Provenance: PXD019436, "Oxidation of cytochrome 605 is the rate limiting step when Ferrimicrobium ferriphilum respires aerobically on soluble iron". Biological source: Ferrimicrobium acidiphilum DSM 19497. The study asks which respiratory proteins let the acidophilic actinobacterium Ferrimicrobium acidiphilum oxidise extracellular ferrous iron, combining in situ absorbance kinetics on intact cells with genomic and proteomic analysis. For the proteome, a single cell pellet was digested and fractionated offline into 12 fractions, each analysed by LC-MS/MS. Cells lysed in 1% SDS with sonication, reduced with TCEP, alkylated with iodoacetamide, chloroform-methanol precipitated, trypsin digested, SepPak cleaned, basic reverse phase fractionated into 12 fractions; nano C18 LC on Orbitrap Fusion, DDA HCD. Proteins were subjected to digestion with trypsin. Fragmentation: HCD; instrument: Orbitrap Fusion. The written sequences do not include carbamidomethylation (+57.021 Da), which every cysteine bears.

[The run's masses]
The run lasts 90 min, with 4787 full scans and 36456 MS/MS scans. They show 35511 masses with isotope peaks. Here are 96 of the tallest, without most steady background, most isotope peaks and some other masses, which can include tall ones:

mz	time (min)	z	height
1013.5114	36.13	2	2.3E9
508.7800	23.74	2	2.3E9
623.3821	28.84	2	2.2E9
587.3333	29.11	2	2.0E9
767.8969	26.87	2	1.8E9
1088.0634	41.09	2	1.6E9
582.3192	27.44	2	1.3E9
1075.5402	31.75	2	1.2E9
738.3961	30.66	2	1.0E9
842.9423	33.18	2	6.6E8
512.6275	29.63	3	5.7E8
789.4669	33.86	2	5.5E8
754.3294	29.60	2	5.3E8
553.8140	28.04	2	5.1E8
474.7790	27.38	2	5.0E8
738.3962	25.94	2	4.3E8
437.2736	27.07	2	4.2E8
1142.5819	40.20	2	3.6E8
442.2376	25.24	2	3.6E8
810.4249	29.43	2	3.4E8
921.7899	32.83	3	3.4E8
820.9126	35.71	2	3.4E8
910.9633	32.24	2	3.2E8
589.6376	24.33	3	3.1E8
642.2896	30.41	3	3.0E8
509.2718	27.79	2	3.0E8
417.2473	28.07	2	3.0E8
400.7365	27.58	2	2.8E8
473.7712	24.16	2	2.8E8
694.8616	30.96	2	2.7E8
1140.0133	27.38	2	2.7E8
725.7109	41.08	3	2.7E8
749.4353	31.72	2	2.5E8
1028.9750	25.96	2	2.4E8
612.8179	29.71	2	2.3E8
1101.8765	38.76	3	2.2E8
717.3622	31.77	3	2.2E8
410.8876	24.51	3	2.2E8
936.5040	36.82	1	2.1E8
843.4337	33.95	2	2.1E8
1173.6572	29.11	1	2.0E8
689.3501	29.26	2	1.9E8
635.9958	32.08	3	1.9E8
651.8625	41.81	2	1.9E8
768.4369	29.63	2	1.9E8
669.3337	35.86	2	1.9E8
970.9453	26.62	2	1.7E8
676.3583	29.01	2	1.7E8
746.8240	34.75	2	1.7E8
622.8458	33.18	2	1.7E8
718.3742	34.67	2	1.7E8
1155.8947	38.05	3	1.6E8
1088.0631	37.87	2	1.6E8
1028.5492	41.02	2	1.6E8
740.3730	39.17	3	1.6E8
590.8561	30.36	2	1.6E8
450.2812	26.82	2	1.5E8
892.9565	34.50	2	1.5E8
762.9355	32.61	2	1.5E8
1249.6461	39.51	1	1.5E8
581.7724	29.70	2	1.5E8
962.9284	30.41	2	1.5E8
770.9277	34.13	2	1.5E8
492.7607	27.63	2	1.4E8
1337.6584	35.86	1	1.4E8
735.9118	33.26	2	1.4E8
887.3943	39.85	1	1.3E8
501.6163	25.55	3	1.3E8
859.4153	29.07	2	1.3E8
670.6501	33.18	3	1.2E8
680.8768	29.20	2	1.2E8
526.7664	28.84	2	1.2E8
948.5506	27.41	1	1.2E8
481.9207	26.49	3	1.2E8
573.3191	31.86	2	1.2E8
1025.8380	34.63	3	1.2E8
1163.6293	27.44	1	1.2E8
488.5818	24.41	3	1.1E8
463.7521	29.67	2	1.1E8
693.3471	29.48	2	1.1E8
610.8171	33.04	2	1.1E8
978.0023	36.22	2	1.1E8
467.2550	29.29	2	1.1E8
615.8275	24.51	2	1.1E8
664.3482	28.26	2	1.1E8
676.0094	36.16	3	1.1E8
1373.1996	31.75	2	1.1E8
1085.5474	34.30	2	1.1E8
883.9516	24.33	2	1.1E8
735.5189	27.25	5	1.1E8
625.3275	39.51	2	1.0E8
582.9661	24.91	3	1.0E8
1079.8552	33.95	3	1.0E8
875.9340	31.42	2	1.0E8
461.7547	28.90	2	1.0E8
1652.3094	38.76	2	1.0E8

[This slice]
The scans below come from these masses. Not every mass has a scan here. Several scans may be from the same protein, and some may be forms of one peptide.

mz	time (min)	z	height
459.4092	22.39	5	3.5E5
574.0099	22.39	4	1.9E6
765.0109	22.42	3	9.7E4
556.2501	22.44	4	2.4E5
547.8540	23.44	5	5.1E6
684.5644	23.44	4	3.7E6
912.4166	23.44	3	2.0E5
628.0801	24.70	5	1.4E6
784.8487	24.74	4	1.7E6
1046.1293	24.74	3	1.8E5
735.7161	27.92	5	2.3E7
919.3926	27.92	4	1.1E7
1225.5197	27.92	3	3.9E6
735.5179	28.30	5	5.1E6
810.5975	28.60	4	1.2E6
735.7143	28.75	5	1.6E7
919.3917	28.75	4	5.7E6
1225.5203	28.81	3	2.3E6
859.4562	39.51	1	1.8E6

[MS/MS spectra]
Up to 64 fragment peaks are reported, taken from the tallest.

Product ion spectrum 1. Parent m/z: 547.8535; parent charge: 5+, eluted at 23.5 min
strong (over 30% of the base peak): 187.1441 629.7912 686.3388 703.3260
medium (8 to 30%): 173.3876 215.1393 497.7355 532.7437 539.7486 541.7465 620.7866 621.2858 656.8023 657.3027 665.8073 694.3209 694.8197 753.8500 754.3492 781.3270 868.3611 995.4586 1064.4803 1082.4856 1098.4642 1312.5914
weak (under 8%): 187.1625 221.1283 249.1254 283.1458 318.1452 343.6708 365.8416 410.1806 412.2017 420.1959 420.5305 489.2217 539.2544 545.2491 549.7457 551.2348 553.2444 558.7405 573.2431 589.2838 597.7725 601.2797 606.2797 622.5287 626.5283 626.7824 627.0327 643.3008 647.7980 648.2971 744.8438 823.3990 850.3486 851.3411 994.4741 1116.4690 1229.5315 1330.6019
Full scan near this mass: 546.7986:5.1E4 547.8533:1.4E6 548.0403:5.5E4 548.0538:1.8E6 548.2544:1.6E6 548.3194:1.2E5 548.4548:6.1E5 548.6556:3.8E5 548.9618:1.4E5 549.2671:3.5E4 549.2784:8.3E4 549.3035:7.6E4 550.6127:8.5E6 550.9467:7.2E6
Top candidate: TINNAHNTESFTFYTGNHPHNYR 99%
Ion assignments:
- y4, 589.2838
- y5 +P, 686.3388
- y5 2+, 343.6708
- y6 +H, 823.3990
- y6 2+, 412.2017
- y8 +GN, 994.4741
- y8 2+, 497.7355
- y9 3+ +T, 365.8416
- y10 2+ +Y, 629.7912
- y10 3+, 420.1959
- y11 2+ +F, 703.3260
- y12 2+ +T, 753.8500
- b2 +TI, 215.1393
- b9, 995.4586
- b10 +S, 1082.4856
- b10 2+, 541.7465
- b12 +FT, 1330.6019
- b12 2+, 665.8073
- y9-H2O 2+, 539.2544
- y9-NH3 2+, 539.7486
- y10-H2O 2+, 620.7866
- y11-H2O 2+, 694.3209
- y11-NH3 2+, 694.8197
- y12-H2O 2+, 744.8438
- b9-H2O 2+, 489.2217
- b10-H2O, 1064.4803
- b10-H2O 2+, 532.7437
- b11-H2O 2+, 606.2797
- b12-H2O, 1312.5914
- b12-H2O 2+, 656.8023
- a2, 187.1441
- internal-FT-CO, 221.1283
- internal-FT, 249.1254
- internal-TGNH, 410.1806
- y10 3+ isotope, 420.5305
- y10-H2O 2+ isotope, 621.2858
- b12-H2O 2+ isotope, 657.3027
- y12 2+ isotope, 754.3492

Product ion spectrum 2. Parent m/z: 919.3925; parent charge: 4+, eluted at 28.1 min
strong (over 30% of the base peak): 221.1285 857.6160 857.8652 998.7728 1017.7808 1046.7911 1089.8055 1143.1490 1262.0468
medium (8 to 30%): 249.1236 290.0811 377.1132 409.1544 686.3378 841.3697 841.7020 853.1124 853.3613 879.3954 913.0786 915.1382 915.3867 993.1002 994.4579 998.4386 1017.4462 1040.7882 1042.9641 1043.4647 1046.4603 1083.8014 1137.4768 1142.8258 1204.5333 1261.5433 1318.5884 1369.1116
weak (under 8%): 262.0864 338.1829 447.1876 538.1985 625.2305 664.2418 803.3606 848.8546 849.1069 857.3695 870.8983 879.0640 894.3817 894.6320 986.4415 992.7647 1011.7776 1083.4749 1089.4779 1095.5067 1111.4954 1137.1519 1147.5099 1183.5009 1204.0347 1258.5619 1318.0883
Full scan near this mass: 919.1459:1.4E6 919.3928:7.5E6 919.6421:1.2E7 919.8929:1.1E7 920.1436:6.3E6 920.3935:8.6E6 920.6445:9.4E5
Top candidate: TFCQ[+0.9840]SGPCTINNAHN[+0.9840]TESFTFYTGNHPHNYR 55%; alternatively TFCQ[+0.9840]SGPCTINN[+0.9840]AHNTESFTFYTGNHPHNYR 15%; alternatively TFCQSGPCTIN[+0.9840]NAHN[+0.9840]TESFTFYTGNHPHNYR 15%; alternatively TFCQ[+0.9840]SGPCTIN[+0.9840]NAHNTESFTFYTGNHPHNYR 5%
These differ only in where the modification sits.
Ion assignments for the first candidate:
- y2 +YR, 338.1829
- y5 +PHN, 686.3378
- y8 +GNH, 994.4579
- y9 +T, 1095.5067
- y10 +Y, 1258.5619
- y14 2+, 870.8983
- y17 2+ +N[+0.9840]TE, 1043.4647
- y19 2+ +AH, 1147.5099
- y20 2+ +N, 1204.5333
- y20 3+, 803.3606
- y21 2+ +N, 1261.5433
- y21 3+, 841.3697
- y22 2+ +I, 1318.0883
- y22 3+, 879.0640
- y25 3+ +PCT, 998.4386
- y26 3+ +G, 1017.4462
- y27 3+ +S, 1046.4603
- y28 3+ +Q[+0.9840], 1089.4779
- y29 3+ +C, 1142.8258
- y29 4+, 857.3695
- b2 +TF, 249.1236
- b3 +C, 409.1544
- b4 +Q[+0.9840], 538.1985
- b5 +S, 625.2305
- b6-H2O, 664.2418
- a2, 221.1285
- precursor-NH3 4+, 915.1382
- internal-CQ[+0.9840]S, 377.1132
- y22 3+ isotope, 879.3954
- precursor-NH3 4+ isotope, 915.3867
- y21 2+ isotope, 1262.0468
- y22 2+ isotope, 1318.5884

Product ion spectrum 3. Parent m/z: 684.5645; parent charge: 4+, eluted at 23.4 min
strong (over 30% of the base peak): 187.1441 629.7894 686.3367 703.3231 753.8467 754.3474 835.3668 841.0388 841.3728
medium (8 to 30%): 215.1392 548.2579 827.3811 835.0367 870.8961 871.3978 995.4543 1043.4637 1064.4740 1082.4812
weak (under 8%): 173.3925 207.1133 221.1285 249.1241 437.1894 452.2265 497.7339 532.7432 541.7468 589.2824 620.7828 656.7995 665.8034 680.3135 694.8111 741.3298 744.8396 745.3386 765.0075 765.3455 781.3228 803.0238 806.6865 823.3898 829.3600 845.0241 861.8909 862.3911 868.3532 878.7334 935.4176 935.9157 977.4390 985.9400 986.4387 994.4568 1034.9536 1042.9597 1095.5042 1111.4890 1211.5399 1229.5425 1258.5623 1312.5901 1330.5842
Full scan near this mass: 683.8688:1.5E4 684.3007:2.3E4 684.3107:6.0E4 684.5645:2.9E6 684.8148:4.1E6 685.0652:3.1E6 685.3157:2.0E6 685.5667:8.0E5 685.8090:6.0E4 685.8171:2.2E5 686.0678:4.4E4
The same neutral mass as scan 1, in a different charge state and at about the same time. Shared peaks include that scan's y4, y5, y6, y8, y8 2+, y10 2+, y11 2+ and y12 2+.
Top candidate: TINNAHNTESFTFYTGNHPHNYR 99%
Ion assignments:
- y3 +NYR, 452.2265
- y4 +H, 589.2824
- y5 +P, 686.3367
- y6 +H, 823.3898
- y8 +GN, 994.4568
- y8 2+, 497.7339
- y9 +T, 1095.5042
- y9 2+, 548.2579
- y10 +Y, 1258.5623
- y10 2+, 629.7894
- y11 2+ +F, 703.3231
- y12 2+ +T, 753.8467
- y13 2+ +F, 827.3811
- y14 2+ +S, 870.8961
- y15 2+ +E, 935.4176
- y16 2+ +T, 985.9400
- y17 2+ +N, 1042.9597
- y18 2+ +H, 1111.4890
- y18 3+, 741.3298
- y19 3+ +A, 765.0075
- y20 3+ +N, 803.0238
- y21 3+ +N, 841.0388
- y22 3+ +I, 878.7334
- b2 +TI, 215.1392
- b9, 995.4543
- b10 +S, 1082.4812
- b10 2+, 541.7468
- b11 +F, 1229.5425
- b12 2+ +T, 665.8034
- b15 2+ +FYT, 871.3978
- y10-H2O 2+, 620.7828
- y11-NH3 2+, 694.8111
- y12-H2O 2+, 744.8396
- y12-NH3 2+, 745.3386
- y14-H2O 2+, 861.8909
- b9-H2O, 977.4390
- b10-H2O, 1064.4740
- b10-H2O 2+, 532.7432
- b11-H2O, 1211.5399
- b12-H2O, 1312.5901
- b12-H2O 2+, 656.7995
- b15-H2O 2+, 862.3911
- a2, 187.1441
- precursor-NH3 4+, 680.3135
- internal-FT-CO, 221.1285
- internal-FT, 249.1241
- internal-NNAH, 437.1894
- y12 2+ isotope, 754.3474
- y19 3+ isotope, 765.3455
- y21 3+ isotope, 841.3728
- y15 2+ isotope, 935.9157
- y16 2+ isotope, 986.4387
- y17 2+ isotope, 1043.4637

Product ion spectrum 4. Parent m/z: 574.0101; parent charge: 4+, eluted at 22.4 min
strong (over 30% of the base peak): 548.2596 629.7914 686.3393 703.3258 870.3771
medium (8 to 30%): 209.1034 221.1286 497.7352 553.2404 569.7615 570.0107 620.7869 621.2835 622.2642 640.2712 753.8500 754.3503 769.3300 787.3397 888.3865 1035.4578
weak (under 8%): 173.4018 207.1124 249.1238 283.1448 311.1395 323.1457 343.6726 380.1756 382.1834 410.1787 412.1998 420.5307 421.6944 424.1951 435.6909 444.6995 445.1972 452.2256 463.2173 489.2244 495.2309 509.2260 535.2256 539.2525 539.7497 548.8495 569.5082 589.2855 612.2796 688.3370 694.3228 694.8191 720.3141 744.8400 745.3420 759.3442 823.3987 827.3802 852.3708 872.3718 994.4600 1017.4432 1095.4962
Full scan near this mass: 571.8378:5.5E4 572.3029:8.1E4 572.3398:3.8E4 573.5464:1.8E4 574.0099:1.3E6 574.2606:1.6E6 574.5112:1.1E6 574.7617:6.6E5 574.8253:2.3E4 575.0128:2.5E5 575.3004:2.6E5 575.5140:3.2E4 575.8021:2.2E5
Compared with scan 3, the neutral mass is about 442.22 Da lighter. Shared peaks include that scan's y6, y8, y8 2+, y9 2+, y10 2+, y11 2+, y12 2+ and y13 2+. Shifted by that mass, divided by the ion's charge: that scan's b9 to 553.2404 (b5 here), b10 to 640.2712 (b6 here), b11 to 787.3397 (b7 here), b12 2+ to 444.6995 (b8 2+ here).
Top candidate: AHNTESFTFYTGNHPHNYR 99%
Ion assignments:
- y3 +NYR, 452.2256
- y4 +H, 589.2855
- y5 +P, 686.3393
- y5 2+, 343.6726
- y6 +H, 823.3987
- y6 2+, 412.1998
- y8 +GN, 994.4600
- y8 2+, 497.7352
- y9 2+ +T, 548.2596
- y10 2+ +Y, 629.7914
- y11 2+ +F, 703.3258
- y12 2+ +T, 753.8500
- y13 2+ +F, 827.3802
- b2 +AH, 209.1034
- b3 +N, 323.1457
- b4 +T, 424.1951
- b5 +E, 553.2404
- b6 +S, 640.2712
- b7 +F, 787.3397
- b8 +T, 888.3865
- b8 2+, 444.6995
- b9 +F, 1035.4578
- y8-NH3 2+, 489.2244
- y9-H2O 2+, 539.2525
- y9-NH3 2+, 539.7497
- y10-H2O 2+, 620.7869
- y10-NH3 2+, 621.2835
- y11-H2O 2+, 694.3228
- y11-NH3 2+, 694.8191
- y12-H2O 2+, 744.8400
- y12-NH3 2+, 745.3420
- b5-H2O, 535.2256
- b6-H2O, 622.2642
- b7-H2O, 769.3300
- b8-H2O, 870.3771
- b8-H2O 2+, 435.6909
- b9-H2O, 1017.4432
- b9-H2O 2+, 509.2260
- a6, 612.2796
- a7, 759.3442
- precursor-H2O 4+, 569.5082
- internal-FT-CO, 221.1286
- internal-FT, 249.1238
- internal-FY-CO, 283.1448
- internal-FY, 311.1395
- internal-TGNH, 410.1787
- b8 2+ isotope, 445.1972
- precursor-H2O 4+ isotope, 569.7615
- precursor-H2O 4+ 2nd isotope, 570.0107
- y12 2+ isotope, 754.3503

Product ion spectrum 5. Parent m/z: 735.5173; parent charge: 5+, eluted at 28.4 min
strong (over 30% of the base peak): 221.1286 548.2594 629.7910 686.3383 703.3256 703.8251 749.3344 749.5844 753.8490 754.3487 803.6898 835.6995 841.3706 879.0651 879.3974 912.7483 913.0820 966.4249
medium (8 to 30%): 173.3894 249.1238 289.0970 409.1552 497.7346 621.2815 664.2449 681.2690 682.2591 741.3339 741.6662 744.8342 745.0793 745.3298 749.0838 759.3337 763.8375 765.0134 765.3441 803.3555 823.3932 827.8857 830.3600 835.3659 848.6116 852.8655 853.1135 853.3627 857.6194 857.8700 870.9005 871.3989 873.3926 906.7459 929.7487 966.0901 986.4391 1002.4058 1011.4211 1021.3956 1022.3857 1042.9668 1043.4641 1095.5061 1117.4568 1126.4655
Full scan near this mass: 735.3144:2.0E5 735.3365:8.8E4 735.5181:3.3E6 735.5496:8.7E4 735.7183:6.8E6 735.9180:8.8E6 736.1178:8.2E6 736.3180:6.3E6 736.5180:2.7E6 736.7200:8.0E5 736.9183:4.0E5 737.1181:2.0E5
Top candidate: TFCQSGPCTIN[+0.9840]NAHNTESFTFYTGNHPHNYR 25%; alternatively TFCQSGPCTINN[+0.9840]AHNTESFTFYTGNHPHNYR 25%; alternatively TFCQSGPCTINNAHN[+0.9840]TESFTFYTGNHPHNYR 15%; alternatively TFCQ[+0.9840]SGPCTINNAHNTESFTFYTGNHPHNYR 15%
These differ only in where the modification sits.
Ion assignments for the first candidate:
- y5, 686.3383
- y6 +H, 823.3932
- y8 2+ +GN, 497.7346
- y9 +T, 1095.5061
- y9 2+, 548.2594
- y10 2+ +Y, 629.7910
- y11 2+ +F, 703.3256
- y12 2+ +T, 753.8490
- y14 2+ +SF, 870.9005
- y17 2+ +NTE, 1042.9668
- y18 3+ +H, 741.3339
- y19 3+ +A, 765.0134
- y21 3+ +N[+0.9840]N, 841.3706
- y22 3+ +I, 879.0651
- y23 3+ +T, 912.7483
- y24 3+ +C, 966.0901
- b2 +TF, 249.1238
- b3 +C, 409.1552
- b6 +QSG, 681.2690
- y10-NH3 2+, 621.2815
- y12-NH3 2+, 745.3298
- b6-NH3, 664.2449
- b9-H2O, 1021.3956
- b18-NH3 2+, 1002.4058
- b20-NH3 2+, 1126.4655
- a2, 221.1286
- internal-CQ, 289.0970
- y11 2+ isotope, 703.8251
- y18 3+ isotope, 741.6662
- y12 2+ isotope, 754.3487
- y19 3+ isotope, 765.3441
- y14 2+ isotope, 871.3989
- y22 3+ isotope, 879.3974
- y23 3+ isotope, 913.0820
- y24 3+ isotope, 966.4249
- y17 2+ isotope, 1043.4641

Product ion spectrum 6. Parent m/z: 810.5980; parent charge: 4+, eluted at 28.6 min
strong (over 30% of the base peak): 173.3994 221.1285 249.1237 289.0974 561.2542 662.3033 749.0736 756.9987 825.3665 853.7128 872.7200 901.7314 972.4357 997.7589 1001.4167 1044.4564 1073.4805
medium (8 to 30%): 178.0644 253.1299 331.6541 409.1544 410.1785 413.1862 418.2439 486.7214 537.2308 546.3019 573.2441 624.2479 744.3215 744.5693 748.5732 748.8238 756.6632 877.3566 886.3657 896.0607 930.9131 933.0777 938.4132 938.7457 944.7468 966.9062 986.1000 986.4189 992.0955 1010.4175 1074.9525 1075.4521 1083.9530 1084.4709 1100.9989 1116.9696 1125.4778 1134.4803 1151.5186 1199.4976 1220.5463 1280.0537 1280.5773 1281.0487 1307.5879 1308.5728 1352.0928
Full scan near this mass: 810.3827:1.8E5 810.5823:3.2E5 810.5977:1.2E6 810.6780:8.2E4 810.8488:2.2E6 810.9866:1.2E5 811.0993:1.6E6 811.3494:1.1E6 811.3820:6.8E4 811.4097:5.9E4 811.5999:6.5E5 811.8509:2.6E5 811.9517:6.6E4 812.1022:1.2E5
Top candidate: TFCQSGPCTINNAHNTESFTFYTGNHPH 99%
Ion assignments:
- y2 +PH, 253.1299
- y5 +GNH, 561.2542
- y6 +T, 662.3033
- y6 2+, 331.6541
- y7 +Y, 825.3665
- y7 2+, 413.1862
- y8 +F, 972.4357
- y8 2+, 486.7214
- y9 +T, 1073.4805
- y10 +F, 1220.5463
- y11 +S, 1307.5879
- y18 2+, 1044.4564
- y19 2+ +I, 1100.9989
- y20 2+ +T, 1151.5186
- y22 2+ +PC, 1280.0537
- y22 3+, 853.7128
- y23 2+ +G, 1308.5728
- y23 3+, 872.7200
- y24 2+ +S, 1352.0928
- y24 3+, 901.7314
- y26 3+ +CQ, 997.7589
- y26 4+, 748.5732
- b2 +TF, 249.1237
- b3 +C, 409.1544
- b5 +QS, 624.2479
- b17 2+, 966.9062
- b18 2+ +S, 1010.4175
- b19 2+ +F, 1083.9530
- b20 2+ +T, 1134.4803
- b18-H2O 2+, 1001.4167
- b19-H2O 2+, 1074.9525
- b19-NH3 2+, 1075.4521
- b20-H2O 2+, 1125.4778
- b21-NH3 2+, 1199.4976
- b22-NH3 2+, 1281.0487
- a2, 221.1285
- internal-CQ, 289.0974
- internal-TGNH, 410.1785
- y26 4+ isotope, 748.8238
- y26 4+ 2nd isotope, 749.0736

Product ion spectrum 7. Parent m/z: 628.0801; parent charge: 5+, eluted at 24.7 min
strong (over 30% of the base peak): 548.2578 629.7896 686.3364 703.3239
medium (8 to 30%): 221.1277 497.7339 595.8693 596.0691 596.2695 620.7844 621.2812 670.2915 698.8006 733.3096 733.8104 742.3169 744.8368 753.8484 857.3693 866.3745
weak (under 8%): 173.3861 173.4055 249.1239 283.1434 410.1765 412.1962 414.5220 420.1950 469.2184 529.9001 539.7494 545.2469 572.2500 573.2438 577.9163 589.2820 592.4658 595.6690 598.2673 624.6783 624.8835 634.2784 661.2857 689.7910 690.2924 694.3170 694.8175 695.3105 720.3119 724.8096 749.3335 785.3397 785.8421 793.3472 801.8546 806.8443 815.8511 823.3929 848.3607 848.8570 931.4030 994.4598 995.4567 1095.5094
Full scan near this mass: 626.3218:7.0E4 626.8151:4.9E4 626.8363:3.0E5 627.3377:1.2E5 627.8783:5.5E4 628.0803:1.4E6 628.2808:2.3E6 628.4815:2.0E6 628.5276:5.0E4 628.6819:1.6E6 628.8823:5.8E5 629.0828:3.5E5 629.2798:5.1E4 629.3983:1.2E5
Compared with scan 1, the neutral mass is about 401.13 Da heavier. Shared peaks include that scan's y5, y6, y8, y8 2+, y10 2+, y10 3+, y11 2+ and y12 2+. Moved by the same mass, divided by the ion's charge: scan 1's b10 2+ to 742.3169 (b14 2+ here), b12 2+ to 866.3745 (b16 2+ here).
Top candidate: SGPCTINNAHNTESFTFYTGNHPHNYR 90%
Ion assignments:
- y4, 589.2820
- y5 +P, 686.3364
- y6 +H, 823.3929
- y7 2+ +N, 469.2184
- y8 +G, 994.4598
- y8 2+, 497.7339
- y9 +T, 1095.5094
- y9 2+, 548.2578
- y10 2+ +Y, 629.7896
- y10 3+, 420.1950
- y11 2+ +F, 703.3239
- y12 2+ +T, 753.8484
- b12 2+, 634.2784
- b13 2+ +E, 698.8006
- b14 2+ +S, 742.3169
- b15 2+ +F, 815.8511
- b16 2+ +T, 866.3745
- y9-NH3 2+, 539.7494
- y10-H2O 2+, 620.7844
- y10-NH3 2+, 621.2812
- y11-H2O 2+, 694.3170
- y11-NH3 2+, 694.8175
- y12-H2O 2+, 744.8368
- b6-H2O, 598.2673
- b13-H2O 2+, 689.7910
- b13-NH3 2+, 690.2924
- b14-H2O 2+, 733.3096
- b15-H2O 2+, 806.8443
- b16-H2O 2+, 857.3693
- b17-NH3 2+, 931.4030
- precursor-NH3 5+, 624.6783
- internal-FT-CO, 221.1277
- internal-FT, 249.1239
- internal-TGNH, 410.1765
- precursor-NH3 5+ isotope, 624.8835
- b14-H2O 2+ isotope, 733.8104
- y8 isotope, 995.4567

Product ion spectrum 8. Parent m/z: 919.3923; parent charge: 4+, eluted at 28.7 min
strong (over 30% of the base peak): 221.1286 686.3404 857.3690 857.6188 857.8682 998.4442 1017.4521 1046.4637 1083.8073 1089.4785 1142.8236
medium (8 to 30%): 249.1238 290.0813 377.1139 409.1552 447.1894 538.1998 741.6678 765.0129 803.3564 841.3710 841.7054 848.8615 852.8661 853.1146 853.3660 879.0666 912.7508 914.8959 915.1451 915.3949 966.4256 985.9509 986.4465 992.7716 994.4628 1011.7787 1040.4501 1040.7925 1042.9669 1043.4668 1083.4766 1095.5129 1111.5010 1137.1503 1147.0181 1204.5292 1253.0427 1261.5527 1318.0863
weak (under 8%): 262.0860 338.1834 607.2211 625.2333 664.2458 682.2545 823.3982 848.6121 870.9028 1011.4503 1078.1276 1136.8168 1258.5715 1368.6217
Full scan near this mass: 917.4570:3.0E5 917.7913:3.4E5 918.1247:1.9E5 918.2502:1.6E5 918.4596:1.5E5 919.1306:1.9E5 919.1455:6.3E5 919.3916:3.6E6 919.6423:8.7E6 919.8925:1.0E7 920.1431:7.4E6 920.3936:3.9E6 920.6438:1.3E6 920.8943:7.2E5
Relative to scan 6, this peptide measures about 435.18 Da heavier. The peaks in common include that scan's b2 and b3. Shifted by that mass, divided by the ion's charge: scan 6's y26 3+ to 1142.8236 (y29 3+ here), y26 4+ to 857.3690 (y29 4+ here).
Top candidate: TFCQ[+0.9840]SGPCTINN[+0.9840]AHNTESFTFYTGNHPHNYR 85%; alternatively TFCQ[+0.9840]SGPCTIN[+0.9840]NAHNTESFTFYTGNHPHNYR 10%
These differ only in where the modification sits.
Ion assignments for the first candidate:
- y2 +YR, 338.1834
- y5 +PHN, 686.3404
- y6 +H, 823.3982
- y8 +GN, 994.4628
- y9 +T, 1095.5129
- y10 +Y, 1258.5715
- y14 2+, 870.9028
- y16 2+ +TE, 985.9509
- y17 2+ +N, 1042.9669
- y18 2+ +H, 1111.5010
- y19 2+ +A, 1147.0181
- y19 3+, 765.0129
- y20 2+ +N[+0.9840], 1204.5292
- y20 3+, 803.3564
- y21 2+ +N, 1261.5527
- y21 3+, 841.3710
- y22 2+ +I, 1318.0863
- y22 3+, 879.0666
- y23 2+ +T, 1368.6217
- y23 3+, 912.7508
- y25 3+ +PC, 998.4442
- y26 3+ +G, 1017.4521
- y27 3+ +S, 1046.4637
- y28 3+ +Q[+0.9840], 1089.4785
- y29 3+ +C, 1142.8236
- y29 4+, 857.3690
- b2 +TF, 249.1238
- b3 +C, 409.1552
- b4 +Q[+0.9840], 538.1998
- b5 +S, 625.2333
- b6 +G, 682.2545
- y21-NH3 2+, 1253.0427
- b5-H2O, 607.2211
- b6-H2O, 664.2458
- a2, 221.1286
- precursor-H2O 4+, 914.8959
- precursor-NH3 4+, 915.1451
- internal-CT, 262.0860
- internal-CQ[+0.9840], 290.0813
- internal-CQ[+0.9840]S, 377.1139
- y21 3+ isotope, 841.7054
- y29 4+ isotope, 857.6188
- y29 4+ 2nd isotope, 857.8682
- precursor-NH3 4+ isotope, 915.3949
- y16 2+ isotope, 986.4465
- y17 2+ isotope, 1043.4668

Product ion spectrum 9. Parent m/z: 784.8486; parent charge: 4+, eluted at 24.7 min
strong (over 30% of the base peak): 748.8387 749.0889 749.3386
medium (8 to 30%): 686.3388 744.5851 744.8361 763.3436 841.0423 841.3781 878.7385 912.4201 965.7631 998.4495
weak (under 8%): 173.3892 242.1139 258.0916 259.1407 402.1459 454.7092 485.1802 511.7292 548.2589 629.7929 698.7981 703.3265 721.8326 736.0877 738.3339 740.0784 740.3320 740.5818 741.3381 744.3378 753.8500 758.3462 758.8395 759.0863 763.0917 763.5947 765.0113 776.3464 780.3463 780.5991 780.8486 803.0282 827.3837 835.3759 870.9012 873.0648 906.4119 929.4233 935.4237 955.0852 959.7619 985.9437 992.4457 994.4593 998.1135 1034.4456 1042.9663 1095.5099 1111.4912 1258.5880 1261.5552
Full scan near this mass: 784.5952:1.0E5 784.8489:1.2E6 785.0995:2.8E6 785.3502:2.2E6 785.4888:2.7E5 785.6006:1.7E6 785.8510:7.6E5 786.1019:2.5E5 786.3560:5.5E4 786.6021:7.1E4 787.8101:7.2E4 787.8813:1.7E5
Same neutral mass as scan 7, in a different charge state and at about the same time. Recurring here: scan 7's b13 2+, y5, y8, y9, y9 2+, y10 2+, y11 2+ and y12 2+.
Top candidate: SGPCTINNAHNTESFTFYTGNHPHNYR 99%
Ion assignments:
- y5, 686.3388
- y8 +GNH, 994.4593
- y9 +T, 1095.5099
- y9 2+, 548.2589
- y10 2+ +Y, 629.7929
- y11 2+ +F, 703.3265
- y12 2+ +T, 753.8500
- y13 2+ +F, 827.3837
- y14 2+ +S, 870.9012
- y15 2+ +E, 935.4237
- y16 2+ +T, 985.9437
- y17 2+ +N, 1042.9663
- y18 2+ +H, 1111.4912
- y18 3+, 741.3381
- y19 3+ +A, 765.0113
- y20 3+ +N, 803.0282
- y21 3+ +N, 841.0423
- y22 3+ +I, 878.7385
- y23 3+ +T, 912.4201
- y24 3+ +C, 965.7631
- y25 3+ +P, 998.1135
- y25 4+, 748.8387
- y26 4+ +G, 763.0917
- b3 +SGP, 242.1139
- b4 +C, 402.1459
- b13 2+, 698.7981
- b5-H2O, 485.1802
- b10-H2O, 1034.4456
- precursor-H2O 4+, 780.3463
- precursor-NH3 4+, 780.5991
- y25 4+ isotope, 749.0889
- y25 4+ 2nd isotope, 749.3386
- y26 4+ isotope, 763.3436
- y26 4+ 2nd isotope, 763.5947
- precursor-NH3 4+ isotope, 780.8486
- y21 3+ isotope, 841.3781
- y25 3+ isotope, 998.4495

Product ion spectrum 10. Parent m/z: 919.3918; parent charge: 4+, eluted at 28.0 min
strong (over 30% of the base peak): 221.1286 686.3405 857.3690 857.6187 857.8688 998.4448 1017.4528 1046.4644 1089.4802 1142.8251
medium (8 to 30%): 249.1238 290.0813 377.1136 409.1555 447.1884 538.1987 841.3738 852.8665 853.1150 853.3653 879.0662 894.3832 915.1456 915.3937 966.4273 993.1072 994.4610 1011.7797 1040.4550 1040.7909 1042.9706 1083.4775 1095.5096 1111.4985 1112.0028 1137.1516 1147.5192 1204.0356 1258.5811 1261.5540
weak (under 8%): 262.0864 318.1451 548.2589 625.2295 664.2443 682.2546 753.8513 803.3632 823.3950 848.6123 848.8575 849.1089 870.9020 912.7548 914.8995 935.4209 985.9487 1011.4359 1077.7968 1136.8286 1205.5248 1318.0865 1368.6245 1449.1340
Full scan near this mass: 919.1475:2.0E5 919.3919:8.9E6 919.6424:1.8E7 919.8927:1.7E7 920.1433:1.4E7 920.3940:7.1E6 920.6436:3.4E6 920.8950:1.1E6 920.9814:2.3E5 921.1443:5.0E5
Same precursor as scan 8. A modification may sit on another residue here, which would move the fragments between the two sites. Shared peaks include that scan's y23 2+, y23 3+, y25 3+, y26 3+, y27 3+, y28 3+, y29 3+ and y29 4+.
Top candidate: TFCQ[+0.9840]SGPCTIN[+0.9840]NAHNTESFTFYTGNHPHNYR 85%; alternatively TFCQ[+0.9840]SGPCTINN[+0.9840]AHNTESFTFYTGNHPHNYR 15%
These differ only in where the modification sits.
Ion assignments for the first candidate:
- y5, 686.3405
- y6 +H, 823.3950
- y8 +GN, 994.4610
- y9 +T, 1095.5096
- y9 2+, 548.2589
- y10 +Y, 1258.5811
- y12 2+ +TF, 753.8513
- y14 2+ +SF, 870.9020
- y15 2+ +E, 935.4209
- y16 2+ +T, 985.9487
- y17 2+ +N, 1042.9706
- y18 2+ +H, 1111.4985
- y20 2+ +NA, 1204.0356
- y21 2+ +N[+0.9840], 1261.5540
- y21 3+, 841.3738
- y22 2+ +I, 1318.0865
- y22 3+, 879.0662
- y23 2+ +T, 1368.6245
- y23 3+, 912.7548
- y25 3+ +PC, 998.4448
- y26 3+ +G, 1017.4528
- y27 3+ +S, 1046.4644
- y28 3+ +Q[+0.9840], 1089.4802
- y29 3+ +C, 1142.8251
- y29 4+, 857.3690
- b2 +TF, 249.1238
- b3 +C, 409.1555
- b4 +Q[+0.9840], 538.1987
- b5 +S, 625.2295
- b6 +G, 682.2546
- b6-H2O, 664.2443
- a2, 221.1286
- precursor-H2O 4+, 914.8995
- precursor-NH3 4+, 915.1456
- internal-CT, 262.0864
- internal-CQ[+0.9840], 290.0813
- internal-CQ[+0.9840]S, 377.1136
- y29 4+ isotope, 857.6187
- y29 4+ 2nd isotope, 857.8688
- precursor-NH3 4+ isotope, 915.3937
- y18 2+ isotope, 1112.0028

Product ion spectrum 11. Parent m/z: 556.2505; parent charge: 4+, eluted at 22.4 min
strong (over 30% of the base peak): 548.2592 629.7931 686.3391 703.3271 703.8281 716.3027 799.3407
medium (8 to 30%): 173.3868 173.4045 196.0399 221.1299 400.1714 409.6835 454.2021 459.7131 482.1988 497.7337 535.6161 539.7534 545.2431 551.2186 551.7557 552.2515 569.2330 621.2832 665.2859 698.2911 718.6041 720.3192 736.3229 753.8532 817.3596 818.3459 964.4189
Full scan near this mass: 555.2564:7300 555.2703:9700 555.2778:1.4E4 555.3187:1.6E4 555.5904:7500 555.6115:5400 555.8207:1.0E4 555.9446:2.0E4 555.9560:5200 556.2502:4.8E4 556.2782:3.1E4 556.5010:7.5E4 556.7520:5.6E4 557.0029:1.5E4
Against scan 4, the neutral mass is about 71.04 Da lighter. Shared peaks include scan 4's y5, y8 2+, y9 2+, y10 2+, y11 2+ and y12 2+. Moved by the same mass: that scan's b5 to 482.1988 (b4 here), b6 to 569.2330 (b5 here), b7 to 716.3027 (b6 here), b8 to 817.3596 (b7 here), b9 to 964.4189 (b8 here).
Top candidate: HNTESFTFYTGNHPHNYR 99%
Ion assignments:
- y5, 686.3391
- y8 2+ +GNH, 497.7337
- y9 2+ +T, 548.2592
- y10 2+ +Y, 629.7931
- y11 2+ +F, 703.3271
- y12 2+ +T, 753.8532
- b4, 482.1988
- b5 +S, 569.2330
- b6 +F, 716.3027
- b7 +T, 817.3596
- b8 +F, 964.4189
- b14 3+, 545.2431
- y9-NH3 2+, 539.7534
- y10-NH3 2+, 621.2832
- b5-H2O, 551.2186
- b6-H2O, 698.2911
- b7-H2O, 799.3407
- b7-H2O 2+, 400.1714
- precursor-H2O 4+, 551.7557
- y11 2+ isotope, 703.8281

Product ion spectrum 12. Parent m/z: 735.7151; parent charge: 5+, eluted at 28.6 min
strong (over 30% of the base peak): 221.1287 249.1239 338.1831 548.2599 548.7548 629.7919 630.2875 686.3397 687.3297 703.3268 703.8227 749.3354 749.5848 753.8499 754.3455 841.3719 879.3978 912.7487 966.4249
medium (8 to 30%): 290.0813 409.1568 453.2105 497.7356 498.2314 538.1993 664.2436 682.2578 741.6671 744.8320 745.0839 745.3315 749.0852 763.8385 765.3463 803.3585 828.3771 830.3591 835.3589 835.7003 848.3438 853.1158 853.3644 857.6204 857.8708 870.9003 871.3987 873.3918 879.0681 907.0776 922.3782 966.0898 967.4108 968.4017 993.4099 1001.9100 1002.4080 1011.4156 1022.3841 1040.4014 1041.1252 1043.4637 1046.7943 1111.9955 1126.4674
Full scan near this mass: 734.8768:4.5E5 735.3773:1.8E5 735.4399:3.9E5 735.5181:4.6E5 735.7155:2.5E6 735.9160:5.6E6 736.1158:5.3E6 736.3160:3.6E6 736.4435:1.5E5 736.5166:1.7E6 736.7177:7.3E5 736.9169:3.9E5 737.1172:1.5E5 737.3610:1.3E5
The same neutral mass as scan 8, in a different charge state and at about the same time. A modification may sit on another residue here, which would move the fragments between the two sites. Recurring here: scan 8's b3, b4, b6, y2, y20 3+, y21 3+, y22 3+ and y23 3+.
Top candidate: TFCQ[+0.9840]SGPCTINNAHNTESFTFYTGNHPHN[+0.9840]YR 60%; alternatively TFCQ[+0.9840]SGPCTINNAHN[+0.9840]TESFTFYTGNHPHNYR 25%; alternatively TFCQ[+0.9840]SGPCTINNAHNTESFTFYTGN[+0.9840]HPHNYR 10%
These differ only in where the modification sits.
Ion assignments for the first candidate:
- y2 +YR, 338.1831
- y3 +N[+0.9840], 453.2105
- y5 +PH, 687.3297
- y8 2+ +GNH, 498.2314
- y9 2+ +T, 548.7548
- y10 2+ +Y, 630.2875
- y11 2+ +F, 703.8227
- y12 2+ +T, 754.3455
- y14 2+ +SF, 871.3987
- y17 2+ +NTE, 1043.4637
- y18 2+ +H, 1111.9955
- y18 3+, 741.6671
- y19 3+ +A, 765.3463
- y20 3+ +N, 803.3585
- y21 3+ +N, 841.3719
- y22 3+ +I, 879.0681
- y23 3+ +T, 912.7487
- y24 3+ +C, 966.0898
- b2 +TF, 249.1239
- b3 +C, 409.1568
- b4 +Q[+0.9840], 538.1993
- b6 +SG, 682.2578
- b9 +PCT, 1040.4014
- b17 2+, 967.4108
- y12-H2O 2+, 745.3315
- b6-H2O, 664.2436
- b9-H2O, 1022.3841
- b18-H2O 2+, 1001.9100
- b18-NH3 2+, 1002.4080
- b20-NH3 2+, 1126.4674
- a2, 221.1287
- internal-CQ[+0.9840], 290.0813
- y22 3+ isotope, 879.3978
- y24 3+ isotope, 966.4249

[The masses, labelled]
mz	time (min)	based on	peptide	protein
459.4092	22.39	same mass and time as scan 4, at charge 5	AHNTESFTFYTGNHPHNYR	Uncharacterized protein (A0A0D8FU75)
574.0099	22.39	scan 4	AHNTESFTFYTGNHPHNYR	Uncharacterized protein (A0A0D8FU75)
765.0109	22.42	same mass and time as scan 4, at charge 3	AHNTESFTFYTGNHPHNYR	Uncharacterized protein (A0A0D8FU75)
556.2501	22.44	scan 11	HNTESFTFYTGNHPHNYR	Uncharacterized protein (A0A0D8FU75)
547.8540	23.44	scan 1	TINNAHNTESFTFYTGNHPHNYR	Uncharacterized protein (A0A0D8FU75)
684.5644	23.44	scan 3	TINNAHNTESFTFYTGNHPHNYR	Uncharacterized protein (A0A0D8FU75)
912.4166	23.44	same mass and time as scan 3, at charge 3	TINNAHNTESFTFYTGNHPHNYR	Uncharacterized protein (A0A0D8FU75)
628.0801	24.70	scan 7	SGPCTINNAHNTESFTFYTGNHPHNYR	Uncharacterized protein (A0A0D8FU75)
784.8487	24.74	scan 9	SGPCTINNAHNTESFTFYTGNHPHNYR	Uncharacterized protein (A0A0D8FU75)
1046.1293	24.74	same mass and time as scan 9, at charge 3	SGPCTINNAHNTESFTFYTGNHPHNYR	Uncharacterized protein (A0A0D8FU75)
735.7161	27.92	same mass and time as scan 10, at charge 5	TFCQ[+0.9840]SGPCTIN[+0.9840]NAHNTESFTFYTGNHPHNYR (site uncertain)	Uncharacterized protein (A0A0D8FU75)
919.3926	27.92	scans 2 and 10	TFCQ[+0.9840]SGPCTIN[+0.9840]NAHNTESFTFYTGNHPHNYR (site uncertain)	Uncharacterized protein (A0A0D8FU75)
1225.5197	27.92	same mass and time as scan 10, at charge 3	TFCQ[+0.9840]SGPCTIN[+0.9840]NAHNTESFTFYTGNHPHNYR (site uncertain)	Uncharacterized protein (A0A0D8FU75)
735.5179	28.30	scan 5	TFCQSGPCTIN[+0.9840]NAHNTESFTFYTGNHPHNYR (site uncertain)	Uncharacterized protein (A0A0D8FU75)
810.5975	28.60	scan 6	TFCQSGPCTINNAHNTESFTFYTGNHPH	Uncharacterized protein (A0A0D8FU75)
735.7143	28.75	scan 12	TFCQ[+0.9840]SGPCTINNAHNTESFTFYTGNHPHN[+0.9840]YR (site uncertain)	Uncharacterized protein (A0A0D8FU75)
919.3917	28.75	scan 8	TFCQ[+0.9840]SGPCTINN[+0.9840]AHNTESFTFYTGNHPHNYR (site uncertain)	Uncharacterized protein (A0A0D8FU75)
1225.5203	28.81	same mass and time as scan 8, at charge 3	TFCQ[+0.9840]SGPCTINN[+0.9840]AHNTESFTFYTGNHPHNYR (site uncertain)	Uncharacterized protein (A0A0D8FU75)
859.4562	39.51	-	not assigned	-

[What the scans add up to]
- Scans 1, 2, 3, 4, 5, 6, 7, 8, 9, 10, 11 and 12: 6 peptides of Uncharacterized protein (FEAC_24950, A0A0D8FU75). These scans cover residues 163-193 of its 226 residues.